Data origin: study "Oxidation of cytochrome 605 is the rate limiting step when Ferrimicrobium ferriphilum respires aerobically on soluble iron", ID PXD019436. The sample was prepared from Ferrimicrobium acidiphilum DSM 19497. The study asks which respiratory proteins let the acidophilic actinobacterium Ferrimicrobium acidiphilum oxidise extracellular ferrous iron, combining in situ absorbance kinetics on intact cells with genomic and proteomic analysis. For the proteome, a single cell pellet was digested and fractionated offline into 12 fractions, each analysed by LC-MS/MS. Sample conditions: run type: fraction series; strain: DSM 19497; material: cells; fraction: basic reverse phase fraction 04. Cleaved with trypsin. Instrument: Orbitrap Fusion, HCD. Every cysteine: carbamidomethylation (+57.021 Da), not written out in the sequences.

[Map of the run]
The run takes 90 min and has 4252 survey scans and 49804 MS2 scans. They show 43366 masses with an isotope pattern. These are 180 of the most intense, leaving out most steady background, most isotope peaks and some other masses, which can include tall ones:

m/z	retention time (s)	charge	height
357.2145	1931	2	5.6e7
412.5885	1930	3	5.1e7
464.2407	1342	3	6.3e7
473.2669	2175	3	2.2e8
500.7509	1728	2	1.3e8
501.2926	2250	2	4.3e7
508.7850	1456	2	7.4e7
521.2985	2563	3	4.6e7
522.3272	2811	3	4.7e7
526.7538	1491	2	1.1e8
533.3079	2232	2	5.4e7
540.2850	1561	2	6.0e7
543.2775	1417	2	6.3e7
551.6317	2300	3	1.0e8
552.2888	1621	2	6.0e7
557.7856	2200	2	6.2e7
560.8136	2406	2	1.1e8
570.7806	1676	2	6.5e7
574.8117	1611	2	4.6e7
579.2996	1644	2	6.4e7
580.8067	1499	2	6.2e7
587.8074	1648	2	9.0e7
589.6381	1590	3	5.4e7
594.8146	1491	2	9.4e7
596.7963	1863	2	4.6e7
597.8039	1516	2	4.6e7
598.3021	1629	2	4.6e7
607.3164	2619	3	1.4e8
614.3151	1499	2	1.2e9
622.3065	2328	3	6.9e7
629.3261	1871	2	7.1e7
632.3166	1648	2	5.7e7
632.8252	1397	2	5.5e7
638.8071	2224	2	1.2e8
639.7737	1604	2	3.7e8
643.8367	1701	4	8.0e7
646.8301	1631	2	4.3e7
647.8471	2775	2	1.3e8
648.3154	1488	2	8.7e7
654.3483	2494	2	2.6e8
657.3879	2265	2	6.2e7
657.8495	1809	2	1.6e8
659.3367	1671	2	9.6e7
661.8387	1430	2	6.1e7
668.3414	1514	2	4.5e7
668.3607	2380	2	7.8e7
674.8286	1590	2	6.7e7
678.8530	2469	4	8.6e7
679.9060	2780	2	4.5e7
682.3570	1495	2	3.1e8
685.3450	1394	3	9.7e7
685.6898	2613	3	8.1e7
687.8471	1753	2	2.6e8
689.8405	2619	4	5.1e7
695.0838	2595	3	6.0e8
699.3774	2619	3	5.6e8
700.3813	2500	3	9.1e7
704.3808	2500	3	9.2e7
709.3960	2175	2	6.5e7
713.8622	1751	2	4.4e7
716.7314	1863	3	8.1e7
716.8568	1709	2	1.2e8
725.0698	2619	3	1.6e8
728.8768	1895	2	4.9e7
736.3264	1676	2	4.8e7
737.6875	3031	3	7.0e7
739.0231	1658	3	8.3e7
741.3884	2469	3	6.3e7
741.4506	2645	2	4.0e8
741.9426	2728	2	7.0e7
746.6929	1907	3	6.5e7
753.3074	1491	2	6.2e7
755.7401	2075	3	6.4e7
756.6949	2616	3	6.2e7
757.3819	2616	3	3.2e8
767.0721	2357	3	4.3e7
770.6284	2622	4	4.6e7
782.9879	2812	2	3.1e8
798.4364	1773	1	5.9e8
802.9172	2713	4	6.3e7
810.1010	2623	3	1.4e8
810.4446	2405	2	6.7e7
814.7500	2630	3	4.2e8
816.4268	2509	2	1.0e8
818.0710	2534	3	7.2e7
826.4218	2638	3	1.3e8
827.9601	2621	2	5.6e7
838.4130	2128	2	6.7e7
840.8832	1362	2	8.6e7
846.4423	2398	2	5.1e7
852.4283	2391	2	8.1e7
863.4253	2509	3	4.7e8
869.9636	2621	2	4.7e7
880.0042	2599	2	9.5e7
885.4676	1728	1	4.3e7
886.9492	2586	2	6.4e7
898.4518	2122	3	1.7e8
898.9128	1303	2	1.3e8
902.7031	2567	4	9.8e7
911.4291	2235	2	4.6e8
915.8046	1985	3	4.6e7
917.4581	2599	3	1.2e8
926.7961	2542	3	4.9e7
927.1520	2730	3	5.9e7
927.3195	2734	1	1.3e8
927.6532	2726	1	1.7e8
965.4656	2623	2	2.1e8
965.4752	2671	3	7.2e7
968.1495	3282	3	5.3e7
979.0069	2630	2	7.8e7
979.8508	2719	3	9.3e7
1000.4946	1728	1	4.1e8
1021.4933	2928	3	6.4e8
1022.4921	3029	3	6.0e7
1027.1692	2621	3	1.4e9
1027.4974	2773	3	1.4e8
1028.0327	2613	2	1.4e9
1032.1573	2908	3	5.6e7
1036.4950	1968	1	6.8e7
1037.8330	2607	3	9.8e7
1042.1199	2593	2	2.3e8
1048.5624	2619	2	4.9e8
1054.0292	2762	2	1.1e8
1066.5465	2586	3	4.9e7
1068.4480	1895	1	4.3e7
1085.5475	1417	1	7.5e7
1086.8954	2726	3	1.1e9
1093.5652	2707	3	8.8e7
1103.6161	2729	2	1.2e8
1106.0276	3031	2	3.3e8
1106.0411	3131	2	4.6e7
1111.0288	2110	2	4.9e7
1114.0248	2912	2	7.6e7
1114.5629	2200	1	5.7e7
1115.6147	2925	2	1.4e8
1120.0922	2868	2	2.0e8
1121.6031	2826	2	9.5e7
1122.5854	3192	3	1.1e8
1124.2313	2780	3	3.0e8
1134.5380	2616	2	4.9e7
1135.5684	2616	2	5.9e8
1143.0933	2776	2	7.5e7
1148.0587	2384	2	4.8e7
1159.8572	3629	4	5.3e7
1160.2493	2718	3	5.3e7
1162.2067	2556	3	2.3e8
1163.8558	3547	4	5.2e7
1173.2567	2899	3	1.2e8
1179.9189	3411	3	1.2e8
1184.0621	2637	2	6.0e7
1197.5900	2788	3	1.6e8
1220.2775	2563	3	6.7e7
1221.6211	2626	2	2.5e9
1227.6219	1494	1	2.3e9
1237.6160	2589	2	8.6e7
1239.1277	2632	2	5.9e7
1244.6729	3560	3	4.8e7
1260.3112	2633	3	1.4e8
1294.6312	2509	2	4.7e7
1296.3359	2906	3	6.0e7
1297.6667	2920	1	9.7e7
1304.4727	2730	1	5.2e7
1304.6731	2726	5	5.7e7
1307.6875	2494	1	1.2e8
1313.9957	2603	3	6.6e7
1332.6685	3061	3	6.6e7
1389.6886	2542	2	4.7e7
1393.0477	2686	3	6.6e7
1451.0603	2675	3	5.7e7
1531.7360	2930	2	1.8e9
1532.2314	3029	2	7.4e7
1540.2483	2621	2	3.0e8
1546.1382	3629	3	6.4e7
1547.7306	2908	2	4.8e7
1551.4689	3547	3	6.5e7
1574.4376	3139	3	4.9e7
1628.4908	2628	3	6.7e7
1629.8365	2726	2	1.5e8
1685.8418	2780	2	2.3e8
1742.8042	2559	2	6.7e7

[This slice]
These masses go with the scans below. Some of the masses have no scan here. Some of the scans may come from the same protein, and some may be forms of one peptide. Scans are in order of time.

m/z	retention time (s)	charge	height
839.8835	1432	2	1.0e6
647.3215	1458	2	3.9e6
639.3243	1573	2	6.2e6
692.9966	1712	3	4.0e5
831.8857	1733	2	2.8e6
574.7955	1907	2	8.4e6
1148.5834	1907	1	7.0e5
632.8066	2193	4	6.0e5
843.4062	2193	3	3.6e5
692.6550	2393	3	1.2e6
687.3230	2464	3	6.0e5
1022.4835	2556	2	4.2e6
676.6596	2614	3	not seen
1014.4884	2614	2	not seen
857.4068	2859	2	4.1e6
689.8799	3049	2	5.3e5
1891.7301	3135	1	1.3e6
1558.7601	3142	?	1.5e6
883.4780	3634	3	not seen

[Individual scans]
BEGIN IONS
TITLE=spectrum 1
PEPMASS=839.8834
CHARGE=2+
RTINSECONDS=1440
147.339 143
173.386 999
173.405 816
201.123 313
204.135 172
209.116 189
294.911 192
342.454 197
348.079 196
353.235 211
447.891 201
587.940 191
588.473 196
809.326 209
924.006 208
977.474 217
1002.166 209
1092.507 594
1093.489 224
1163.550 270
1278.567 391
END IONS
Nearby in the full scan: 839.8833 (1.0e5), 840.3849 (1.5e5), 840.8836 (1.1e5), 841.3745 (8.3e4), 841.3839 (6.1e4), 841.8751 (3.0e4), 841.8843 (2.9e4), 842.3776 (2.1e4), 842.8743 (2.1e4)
Assignment: EVTADAN(+0.98)GNGM(+15.99)VDAIGK
Conf.: 0.90
Next best: nothing close
Protein: 2-isopropylmalate synthase (leuA1, A0A0D8FWY0)
Ion assignments:
1092.507 y11
1278.567 y13
201.123 a2
1163.550 y12
977.474 y10
204.135 y2

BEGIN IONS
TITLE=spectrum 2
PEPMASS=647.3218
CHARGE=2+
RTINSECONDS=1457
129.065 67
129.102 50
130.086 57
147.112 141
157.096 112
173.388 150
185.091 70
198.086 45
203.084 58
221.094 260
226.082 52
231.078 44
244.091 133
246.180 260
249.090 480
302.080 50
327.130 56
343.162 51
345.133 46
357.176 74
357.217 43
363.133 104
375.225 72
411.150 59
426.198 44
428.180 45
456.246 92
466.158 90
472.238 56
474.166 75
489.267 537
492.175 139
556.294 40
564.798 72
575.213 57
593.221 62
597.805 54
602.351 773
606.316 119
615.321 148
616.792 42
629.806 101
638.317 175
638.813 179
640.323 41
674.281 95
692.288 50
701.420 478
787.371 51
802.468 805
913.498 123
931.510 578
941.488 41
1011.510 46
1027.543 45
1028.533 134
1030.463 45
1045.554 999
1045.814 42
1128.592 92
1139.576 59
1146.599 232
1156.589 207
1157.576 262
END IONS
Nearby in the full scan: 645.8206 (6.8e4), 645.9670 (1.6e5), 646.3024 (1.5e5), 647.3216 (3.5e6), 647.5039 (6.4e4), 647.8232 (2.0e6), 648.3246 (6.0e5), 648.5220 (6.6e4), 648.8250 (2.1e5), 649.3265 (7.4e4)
Assignment: M(+15.99)TNETVINEVK
Conf.: 0.99
Next best: nothing close
Protein: 2-isopropylmalate synthase (leuA1, A0A0D8FWY0)
Ion assignments:
1045.554 y9
802.468 y7
602.351 y5
931.510 y8
489.267 y4
249.090 b2
701.420 y6
246.180 y2
221.094 a2
1146.599 y10
638.813 precursor-NH3 2+
638.317 precursor-H2O 2+
615.321 precursor-CH4SO 2+
147.112 y1
492.175 b4
1028.533 y9-NH3
244.091 internal NE
913.498 y8-H2O
363.133 b3
674.281 b6-H2O
456.246 internal VINE
1128.592 y10-H2O
474.166 b4-H2O
357.176 internal INE
564.798 y10-H2O 2+
375.225 y3
185.091 b2-CH4SO
593.221 b5
575.213 b5-H2O
130.086 y1-NH3
472.238 y4-NH3
226.082 internal NE-H2O
787.371 b7-H2O
343.162 internal NEV
692.288 b6
129.102 y1-H2O
1027.543 y9-H2O
428.180 b4-CH4SO
1030.463 b9-H2O
231.078 b2-H2O
357.217 y3-H2O

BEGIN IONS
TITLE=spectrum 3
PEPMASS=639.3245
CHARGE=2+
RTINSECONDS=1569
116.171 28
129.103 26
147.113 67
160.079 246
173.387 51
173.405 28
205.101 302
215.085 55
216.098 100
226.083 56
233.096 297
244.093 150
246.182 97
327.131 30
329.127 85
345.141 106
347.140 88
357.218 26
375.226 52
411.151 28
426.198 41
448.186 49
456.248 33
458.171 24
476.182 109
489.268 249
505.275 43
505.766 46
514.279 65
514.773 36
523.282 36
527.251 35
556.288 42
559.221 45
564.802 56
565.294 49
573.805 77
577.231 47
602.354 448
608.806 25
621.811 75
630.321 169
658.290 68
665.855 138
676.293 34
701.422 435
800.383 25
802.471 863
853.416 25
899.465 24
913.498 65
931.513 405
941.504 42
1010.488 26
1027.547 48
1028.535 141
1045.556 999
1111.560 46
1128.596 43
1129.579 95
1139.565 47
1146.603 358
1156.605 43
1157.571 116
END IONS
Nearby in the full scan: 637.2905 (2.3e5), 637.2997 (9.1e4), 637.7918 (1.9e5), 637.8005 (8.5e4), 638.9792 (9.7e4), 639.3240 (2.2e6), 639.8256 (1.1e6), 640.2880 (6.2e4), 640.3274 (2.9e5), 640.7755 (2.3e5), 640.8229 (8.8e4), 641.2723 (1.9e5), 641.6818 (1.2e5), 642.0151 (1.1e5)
Relative to scan 2, this peptide measures about 15.99 Da lighter. Shared peaks include scan 2's y3, y4, y5, y6, y7, y8, y9 and y10. Moved by the same mass: that scan's b2 to 233.096, b3 to 347.140, b4 to 476.182, b5 to 577.231, b6 to 676.293.
Assignment: MTNETVINEVK
Conf.: 0.99
Next best: nothing close
Protein: 2-isopropylmalate synthase (leuA1, A0A0D8FWY0)
Ion assignments:
1045.556 y9
802.471 y7
602.354 y5
701.422 y6
931.513 y8
1146.603 y10
205.101 a2
233.096 b2
489.268 y4
630.321 precursor-H2O 2+
244.093 internal NE
1028.535 y9-NH3
476.182 b4
345.141 internal TNE
216.098 internal TN
246.182 y2
1129.579 y10-NH3
347.140 b3
329.127 b3-H2O
573.805 y10 2+
658.290 b6-H2O
147.113 y1
514.279 y9-H2O 2+
913.498 y8-H2O
564.802 y10-H2O 2+
226.083 internal NE-H2O
215.085 b2-H2O
375.226 y3
448.186 a4
565.294 y10-NH3 2+
1027.547 y9-H2O
577.231 b5
559.221 b5-H2O
1128.596 y10-H2O
523.282 y9 2+
514.773 y9-NH3 2+
676.293 b6
456.248 internal VINE
327.131 internal TNE-H2O
357.218 y3-H2O
129.103 y1-H2O
458.171 b4-H2O

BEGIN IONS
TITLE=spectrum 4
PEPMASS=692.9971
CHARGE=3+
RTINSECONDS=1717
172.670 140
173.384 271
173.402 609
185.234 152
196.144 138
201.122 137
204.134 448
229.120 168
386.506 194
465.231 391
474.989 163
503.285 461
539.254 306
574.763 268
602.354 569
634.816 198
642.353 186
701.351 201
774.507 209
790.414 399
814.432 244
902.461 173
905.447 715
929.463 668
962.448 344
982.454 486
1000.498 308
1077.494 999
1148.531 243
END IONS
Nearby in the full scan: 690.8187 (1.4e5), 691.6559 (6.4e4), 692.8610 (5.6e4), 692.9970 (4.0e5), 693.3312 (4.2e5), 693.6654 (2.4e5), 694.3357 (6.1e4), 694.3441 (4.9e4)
Assignment: IDGKEVTADAN(+0.98)GN(+0.98)GMVDAIGK
Conf.: 0.95
Next best: nothing close
Protein: 2-isopropylmalate synthase (leuA1, A0A0D8FWY0)
Ion assignments:
1077.494 y11
905.447 y9
929.463 b9
602.354 y6
982.454 y20 2+
503.285 y5
204.134 y2
790.414 y8
465.231 b9 2+
962.448 y10
1000.498 b10
539.254 y11 2+
574.763 y12 2+
814.432 b8
1148.531 y12
642.353 b6
229.120 b2
201.122 a2

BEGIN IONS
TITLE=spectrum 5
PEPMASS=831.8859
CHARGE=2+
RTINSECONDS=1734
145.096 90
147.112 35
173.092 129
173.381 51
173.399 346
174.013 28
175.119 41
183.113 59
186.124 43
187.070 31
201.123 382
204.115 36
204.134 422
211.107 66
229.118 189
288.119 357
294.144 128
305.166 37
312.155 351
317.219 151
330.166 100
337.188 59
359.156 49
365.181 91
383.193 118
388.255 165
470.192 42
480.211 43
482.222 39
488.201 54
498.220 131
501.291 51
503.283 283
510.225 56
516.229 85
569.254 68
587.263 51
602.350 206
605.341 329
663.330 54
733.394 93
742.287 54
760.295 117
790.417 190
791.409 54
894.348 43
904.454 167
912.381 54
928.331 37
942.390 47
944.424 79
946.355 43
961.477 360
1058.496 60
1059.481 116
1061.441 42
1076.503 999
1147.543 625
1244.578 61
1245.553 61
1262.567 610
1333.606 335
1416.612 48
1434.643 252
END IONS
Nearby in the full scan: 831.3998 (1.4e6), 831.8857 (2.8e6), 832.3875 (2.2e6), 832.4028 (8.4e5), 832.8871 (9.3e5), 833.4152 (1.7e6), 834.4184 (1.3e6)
Compared with scan 1, the neutral mass is about 16.00 Da lighter. The peaks in common include scan 1's y2. Moved by the same mass: that scan's y10 to 961.477, y11 to 1076.503, y12 to 1147.543, y13 to 1262.567.
Assignment: EVTADAN(+0.98)GNGMVDAIGK
Conf.: 0.99
Next best: nothing close
Protein: 2-isopropylmalate synthase (leuA1, A0A0D8FWY0)
Ion assignments:
1076.503 y11
1147.543 y12
1262.567 y13
204.134 y2
201.123 a2
961.477 y10
288.119 internal TAD
312.155 b3-H2O
1333.606 y14
503.283 y5
1434.643 y15
602.350 y6
790.417 y8
229.118 b2
904.454 y9
388.255 y4
317.219 y3
498.220 b5-H2O
173.092 internal TA
383.193 b4-H2O
1059.481 y11-NH3
330.166 b3
733.394 y7
145.096 internal TA-CO
516.229 b5
569.254 b6-H2O
211.107 b2-H2O
1058.496 y11-H2O
742.287 b8-NH3
587.263 b6
359.156 internal TADA
186.124 y2-H2O
147.112 y1
187.070 internal AD

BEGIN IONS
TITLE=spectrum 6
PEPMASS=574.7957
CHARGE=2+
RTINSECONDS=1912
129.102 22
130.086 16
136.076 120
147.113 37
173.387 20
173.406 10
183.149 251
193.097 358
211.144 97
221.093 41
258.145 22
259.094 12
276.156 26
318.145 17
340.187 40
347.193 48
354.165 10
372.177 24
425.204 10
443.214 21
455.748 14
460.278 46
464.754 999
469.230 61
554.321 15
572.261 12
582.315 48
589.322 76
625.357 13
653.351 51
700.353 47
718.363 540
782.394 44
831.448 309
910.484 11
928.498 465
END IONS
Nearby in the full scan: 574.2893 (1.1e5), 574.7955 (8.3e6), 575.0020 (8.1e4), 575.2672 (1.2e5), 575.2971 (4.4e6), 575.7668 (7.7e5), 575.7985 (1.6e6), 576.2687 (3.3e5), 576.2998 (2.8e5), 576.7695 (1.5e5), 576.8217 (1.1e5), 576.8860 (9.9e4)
Assignment: GYPIEQ(+0.98)LAEK
Conf.: 0.99
Next best: nothing close
Protein: Citrate synthase (aarA, A0A0D8FWD8)
Ion assignments:
464.754 y8 2+
718.363 y6
928.498 y8
193.097 a2
831.448 y7
183.149 internal PI-CO
136.076 imm(Y)
211.144 internal PI
589.322 y5
469.230 internal PIEQ(+0.98)
653.351 internal PIEQ(+0.98)LA
582.315 internal PIEQ(+0.98)L
347.193 y3
700.353 y6-H2O
460.278 y4
221.093 b2
340.187 internal PIE
147.113 y1
276.156 y2
372.177 internal IEQ(+0.98)
258.145 y2-H2O
129.102 y1-H2O
443.214 internal EQ(+0.98)LA
318.145 b3
130.086 y1-NH3
455.748 y8-H2O 2+
259.094 internal EQ(+0.98)
910.484 y8-H2O
354.165 internal IEQ(+0.98)-H2O

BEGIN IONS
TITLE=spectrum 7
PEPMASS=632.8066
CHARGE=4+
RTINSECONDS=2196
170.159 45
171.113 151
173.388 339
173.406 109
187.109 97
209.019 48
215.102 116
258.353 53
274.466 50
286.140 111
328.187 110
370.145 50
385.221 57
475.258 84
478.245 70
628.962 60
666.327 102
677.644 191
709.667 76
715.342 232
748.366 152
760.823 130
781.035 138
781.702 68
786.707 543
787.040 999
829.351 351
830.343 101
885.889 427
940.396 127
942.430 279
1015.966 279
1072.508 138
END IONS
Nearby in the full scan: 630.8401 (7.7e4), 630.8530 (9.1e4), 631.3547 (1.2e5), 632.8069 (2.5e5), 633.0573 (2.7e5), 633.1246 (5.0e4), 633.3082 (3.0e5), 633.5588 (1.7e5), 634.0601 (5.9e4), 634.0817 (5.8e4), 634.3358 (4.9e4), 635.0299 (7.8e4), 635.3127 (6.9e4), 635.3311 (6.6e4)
Assignment: AVDVLFILHADHEQNCSTTAMR
Conf.: 0.99
Next best: nothing close
Protein: Citrate synthase (aarA, A0A0D8FWD8)
Ion assignments:
787.040 y20 3+ 13C
786.707 y20 3+
885.889 y15 2+
829.351 y14 2+
942.430 y16 2+
1015.966 y17 2+
715.342 y18 3+
677.644 y17 3+
748.366 y19 3+
171.113 b2
1072.508 y18 2+
760.823 y13 2+
940.396 y8
215.102 internal VD
286.140 b3
328.187 internal DVL
666.327 y6
187.109 internal VD-CO
475.258 internal DVLF
478.245 y4

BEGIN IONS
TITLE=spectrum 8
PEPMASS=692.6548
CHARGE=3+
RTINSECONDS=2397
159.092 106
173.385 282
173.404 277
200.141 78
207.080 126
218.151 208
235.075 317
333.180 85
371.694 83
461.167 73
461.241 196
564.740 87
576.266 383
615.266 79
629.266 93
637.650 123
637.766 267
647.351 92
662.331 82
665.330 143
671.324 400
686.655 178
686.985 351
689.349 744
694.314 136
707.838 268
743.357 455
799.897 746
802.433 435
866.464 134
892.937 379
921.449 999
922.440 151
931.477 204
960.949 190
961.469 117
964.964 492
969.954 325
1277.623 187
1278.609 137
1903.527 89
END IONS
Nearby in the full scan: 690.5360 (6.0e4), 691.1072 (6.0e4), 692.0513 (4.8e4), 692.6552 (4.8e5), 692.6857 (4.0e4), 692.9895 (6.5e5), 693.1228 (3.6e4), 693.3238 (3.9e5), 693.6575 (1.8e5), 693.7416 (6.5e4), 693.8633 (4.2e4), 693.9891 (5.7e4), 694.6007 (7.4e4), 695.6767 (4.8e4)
Assignment: M(+15.99)SGWLAHW(+31.99)QELLDQDAK
Conf.: 0.85
Next best: nothing close
Protein: Citrate synthase (aarA, A0A0D8FWD8)
Ion assignments:
921.449 y15 2+
799.897 y13 2+
689.349 y6
964.964 y16 2+
743.357 y12 2+
802.433 y7
671.324 precursor-CH4SO 3+
576.266 y5
892.937 y14 2+
686.985 precursor-NH3 3+
235.075 b2
707.838 y11 2+
637.766 b10 2+
218.151 y2
931.477 y8
461.241 y4
686.655 precursor-H2O 3+
694.314 b11 2+
207.080 a2
159.092 imm(W)
564.740 b9-NH3 2+
333.180 y3
200.141 y2-H2O

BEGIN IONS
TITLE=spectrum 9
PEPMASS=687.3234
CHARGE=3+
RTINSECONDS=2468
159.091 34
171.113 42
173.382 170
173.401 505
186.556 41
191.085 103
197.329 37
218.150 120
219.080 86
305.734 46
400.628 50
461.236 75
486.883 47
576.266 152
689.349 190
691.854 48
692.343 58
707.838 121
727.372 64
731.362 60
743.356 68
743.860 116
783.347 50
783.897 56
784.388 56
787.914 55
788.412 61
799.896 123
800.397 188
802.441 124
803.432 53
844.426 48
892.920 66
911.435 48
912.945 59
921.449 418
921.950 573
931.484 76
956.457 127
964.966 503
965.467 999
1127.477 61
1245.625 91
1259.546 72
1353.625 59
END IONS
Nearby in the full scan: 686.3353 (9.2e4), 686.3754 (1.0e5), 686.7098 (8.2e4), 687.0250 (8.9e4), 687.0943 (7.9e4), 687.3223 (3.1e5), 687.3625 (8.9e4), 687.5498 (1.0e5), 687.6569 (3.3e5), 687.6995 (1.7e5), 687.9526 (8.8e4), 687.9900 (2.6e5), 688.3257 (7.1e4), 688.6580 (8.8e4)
Compared with scan 8, this peptide measures about 15.99 Da lighter. Recurring here: scan 8's y6, y7, y8, y11 2+, y12 2+, y13 2+, y15 2+ and y16 2+. Shifted by that mass: scan 8's b2 to 219.080.
Assignment: MSGWLAHW(+31.99)QELLDQDAK
Conf.: 0.80
Next best: nothing close
Protein: Citrate synthase (aarA, A0A0D8FWD8), if the peptide is right
Ion assignments:
965.467 y16 2+ 13C
921.950 y15 2+ 13C
964.966 y16 2+
921.449 y15 2+
689.349 y6
800.397 y13 2+ 13C
576.266 y5
956.457 y16-NH3 2+
802.441 y7
799.896 y13 2+
707.838 y11 2+
218.150 y2
743.860 y12 2+ 13C
191.085 a2
219.080 b2
931.484 y8
461.236 y4
743.356 y12 2+
912.945 y15-NH3 2+
1353.625 b11-H2O
159.091 imm(W)

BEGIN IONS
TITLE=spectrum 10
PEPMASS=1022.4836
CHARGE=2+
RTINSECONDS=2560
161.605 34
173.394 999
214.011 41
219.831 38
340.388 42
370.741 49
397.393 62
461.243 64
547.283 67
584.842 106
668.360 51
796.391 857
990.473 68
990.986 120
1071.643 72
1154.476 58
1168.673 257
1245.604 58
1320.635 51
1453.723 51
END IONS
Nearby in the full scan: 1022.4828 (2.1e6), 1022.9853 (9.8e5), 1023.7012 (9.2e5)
Assignment: M(+15.99)SGWLAHWQELLDQDAK
Conf.: 0.60
Next best: nothing close
Protein: Citrate synthase (aarA, A0A0D8FWD8), if the peptide is right
Ion assignments:
461.243 y4
1245.604 y10
1453.723 y12

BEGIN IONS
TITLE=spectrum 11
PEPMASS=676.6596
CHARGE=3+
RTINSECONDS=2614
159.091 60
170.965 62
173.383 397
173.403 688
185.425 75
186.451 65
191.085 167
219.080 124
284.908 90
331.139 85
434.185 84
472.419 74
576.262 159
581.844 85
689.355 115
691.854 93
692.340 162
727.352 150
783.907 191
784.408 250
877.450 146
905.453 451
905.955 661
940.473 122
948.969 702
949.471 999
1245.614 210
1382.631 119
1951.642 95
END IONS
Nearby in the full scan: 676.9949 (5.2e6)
Assignment: MSGWLAHWQELLDQDAK
Conf.: 0.90
Next best: nothing close
Protein: Citrate synthase (aarA, A0A0D8FWD8)
Ion assignments:
949.471 y16 2+ 13C
948.969 y16 2+
905.955 y15 2+ 13C
905.453 y15 2+
784.408 y7-H2O
1245.614 y10
783.907 y13 2+
191.085 a2
576.262 y5
727.352 y12 2+
219.080 b2
689.355 y6
331.139 internal SGW
159.091 imm(W)

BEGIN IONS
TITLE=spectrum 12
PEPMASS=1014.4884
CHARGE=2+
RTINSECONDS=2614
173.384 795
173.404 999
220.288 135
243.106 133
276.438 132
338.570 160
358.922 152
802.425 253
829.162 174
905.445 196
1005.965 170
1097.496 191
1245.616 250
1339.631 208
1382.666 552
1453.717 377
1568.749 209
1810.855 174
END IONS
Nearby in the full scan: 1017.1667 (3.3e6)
Assignment: MSGWLAHWQELLDQDAK
Conf.: 0.99
Next best: nothing close
Protein: Citrate synthase (aarA, A0A0D8FWD8)
Ion assignments:
1382.666 y11
1453.717 y12
802.425 y7
1245.616 y10
1339.631 b11
905.445 y15 2+
1097.496 b9
1810.855 b15
1005.965 precursor-NH3 2+

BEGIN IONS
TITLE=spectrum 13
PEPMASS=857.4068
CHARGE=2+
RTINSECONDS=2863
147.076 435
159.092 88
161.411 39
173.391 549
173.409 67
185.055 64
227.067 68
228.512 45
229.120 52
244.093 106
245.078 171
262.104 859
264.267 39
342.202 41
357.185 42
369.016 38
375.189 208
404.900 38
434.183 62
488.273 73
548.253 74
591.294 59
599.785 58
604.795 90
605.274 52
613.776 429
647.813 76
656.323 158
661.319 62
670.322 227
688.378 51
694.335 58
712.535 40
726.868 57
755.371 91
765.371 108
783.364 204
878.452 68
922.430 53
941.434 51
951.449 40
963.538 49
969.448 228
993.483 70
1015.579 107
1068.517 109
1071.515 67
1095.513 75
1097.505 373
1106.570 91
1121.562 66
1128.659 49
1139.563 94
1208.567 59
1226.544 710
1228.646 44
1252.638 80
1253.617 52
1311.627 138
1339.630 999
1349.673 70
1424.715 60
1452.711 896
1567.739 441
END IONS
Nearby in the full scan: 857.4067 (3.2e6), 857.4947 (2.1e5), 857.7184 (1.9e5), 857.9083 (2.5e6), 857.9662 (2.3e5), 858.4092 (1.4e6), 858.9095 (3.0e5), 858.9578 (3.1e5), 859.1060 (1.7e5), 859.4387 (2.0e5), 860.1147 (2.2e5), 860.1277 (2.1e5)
Compared with scan 12, the neutral mass is about 314.16 Da lighter. The peaks in common include scan 12's b9 and b11. Moved by the same mass: scan 12's y7 to 488.273 (y4 here), y11 to 1068.517 (y8 here), y12 to 1139.563 (y9 here).
Assignment: MSGWLAHWQELLDQ
Conf.: 0.99
Next best: nothing close
Protein: Citrate synthase (aarA, A0A0D8FWD8)
Ion assignments:
1339.630 b11
1452.711 b12
262.104 y2
1226.544 b10
1567.739 b13
147.076 y1
613.776 b10 2+
1097.505 b9
969.448 b8
670.322 b11 2+
375.189 y3
783.364 b7
245.078 y2-NH3
1311.627 a11
1068.517 y8
244.093 y2-H2O
1139.563 y9
755.371 a7
159.092 imm(W)
1252.638 y10
488.273 y4
661.319 b11-H2O 2+
1424.715 a12
726.868 b12 2+
229.120 internal LD
342.202 internal LLD

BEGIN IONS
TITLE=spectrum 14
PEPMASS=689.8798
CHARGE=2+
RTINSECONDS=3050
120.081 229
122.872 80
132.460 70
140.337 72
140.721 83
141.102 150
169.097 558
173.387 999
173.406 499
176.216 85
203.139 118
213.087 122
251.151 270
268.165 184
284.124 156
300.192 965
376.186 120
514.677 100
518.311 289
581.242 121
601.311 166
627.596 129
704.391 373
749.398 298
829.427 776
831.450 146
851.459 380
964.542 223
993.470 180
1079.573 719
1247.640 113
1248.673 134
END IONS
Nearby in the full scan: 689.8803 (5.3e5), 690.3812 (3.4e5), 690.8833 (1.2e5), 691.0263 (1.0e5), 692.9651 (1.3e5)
Assignment: HLPGIWFLDPAL
Conf.: 0.99
Next best: nothing close
Protein: Citrate synthase (aarA, A0A0D8FWD8)
Ion assignments:
300.192 y3
1079.573 b9
169.097 internal PA
851.459 b7
704.391 b6
518.311 b5
251.151 b2
120.081 imm(F)
964.542 b8
268.165 internal LPG
601.311 internal PGIWF
284.124 internal DPA
141.102 internal PA-CO
213.087 internal DP
376.186 internal FLD
203.139 y2

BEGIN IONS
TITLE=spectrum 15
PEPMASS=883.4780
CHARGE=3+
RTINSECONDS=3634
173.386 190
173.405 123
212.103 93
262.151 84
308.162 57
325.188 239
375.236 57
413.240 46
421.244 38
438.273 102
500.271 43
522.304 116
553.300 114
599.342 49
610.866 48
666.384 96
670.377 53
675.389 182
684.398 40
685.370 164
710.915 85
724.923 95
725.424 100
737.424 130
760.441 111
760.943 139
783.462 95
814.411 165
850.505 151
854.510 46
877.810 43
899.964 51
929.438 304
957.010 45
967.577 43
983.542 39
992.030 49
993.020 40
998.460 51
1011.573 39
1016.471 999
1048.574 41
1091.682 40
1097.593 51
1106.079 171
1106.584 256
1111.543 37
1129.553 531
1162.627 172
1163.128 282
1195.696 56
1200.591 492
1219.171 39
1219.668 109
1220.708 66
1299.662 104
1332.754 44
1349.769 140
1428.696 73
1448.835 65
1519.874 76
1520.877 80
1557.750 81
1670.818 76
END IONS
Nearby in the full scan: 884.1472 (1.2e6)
Assignment: NPLLDIALKLEEVALSDEYFISR
Conf.: 0.99
Next best: nothing close
Protein: Citrate synthase (aarA, A0A0D8FWD8)
Ion assignments:
1016.471 y8
1129.553 y9
1200.591 y10
929.438 y7
1163.128 y20 2+ 13C
1106.584 y19 2+ 13C
325.188 b3
675.389 b12 2+
1162.627 y20 2+
1106.079 y19 2+
814.411 y6
685.370 y5
850.505 b8
1349.769 b12
760.943 b14 2+ 13C
737.424 b7
522.304 y4
553.300 b5
760.441 b14 2+
1219.668 y21 2+ 13C
1299.662 y11
438.273 b4
725.424 b13 2+ 13C
666.384 b6
724.923 b13 2+
212.103 b2
262.151 y2
1557.750 y13
1520.877 b14 13C
1670.818 y14
1519.874 b14
1428.696 y12
1448.835 b13
308.162 b3-NH3
375.236 y3
899.964 y15 2+
998.460 y8-H2O
992.030 y17 2+
610.866 b11 2+
413.240 internal LDIA
1332.754 b12-NH3
500.271 internal KLEE
877.810 precursor-NH3 3+
1048.574 y18 2+
1091.682 b10
1219.171 y21 2+
421.244 b4-NH3
1111.543 y9-H2O

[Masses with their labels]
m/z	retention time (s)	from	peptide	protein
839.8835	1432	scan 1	EVTADAN(+0.98)GNGM(+15.99)VDAIGK	leuA1
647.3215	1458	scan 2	M(+15.99)TNETVINEVK	leuA1
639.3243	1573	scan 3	MTNETVINEVK	leuA1
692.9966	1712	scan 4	IDGKEVTADAN(+0.98)GN(+0.98)GMVDAIGK	leuA1
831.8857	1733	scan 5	EVTADAN(+0.98)GNGMVDAIGK	leuA1
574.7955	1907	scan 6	GYPIEQ(+0.98)LAEK	aarA
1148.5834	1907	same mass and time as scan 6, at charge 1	GYPIEQ(+0.98)LAEK	aarA
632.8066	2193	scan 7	AVDVLFILHADHEQNCSTTAMR	aarA
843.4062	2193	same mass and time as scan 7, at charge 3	AVDVLFILHADHEQNCSTTAMR	aarA
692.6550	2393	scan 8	M(+15.99)SGWLAHW(+31.99)QELLDQDAK	aarA
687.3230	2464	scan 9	MSGWLAHW(+31.99)QELLDQDAK (uncertain)	aarA, if the peptide is right
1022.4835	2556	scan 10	M(+15.99)SGWLAHWQELLDQDAK (uncertain)	aarA, if the peptide is right
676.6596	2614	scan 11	MSGWLAHWQELLDQDAK	aarA
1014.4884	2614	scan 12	MSGWLAHWQELLDQDAK	aarA
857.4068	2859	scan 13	MSGWLAHWQELLDQ	aarA
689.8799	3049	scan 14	HLPGIWFLDPAL	aarA
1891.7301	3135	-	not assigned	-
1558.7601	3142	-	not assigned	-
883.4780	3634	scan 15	NPLLDIALKLEEVALSDEYFISR	aarA

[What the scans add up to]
- Scans 1, 2, 3, 4 and 5: 3 peptides of 2-isopropylmalate synthase (leuA1, A0A0D8FWY0). These scans cover residues 113-123 and 413-433 of its 511 residues.
- Scans 6, 7, 8, 11, 12, 13, 14 and 15: 6 peptides of Citrate synthase (aarA, A0A0D8FWD8). These scans cover residues 33-44, 68-77, 217-238, 329-351 and 384-400 of its 422 residues. Scans 9 and 10 may belong here too.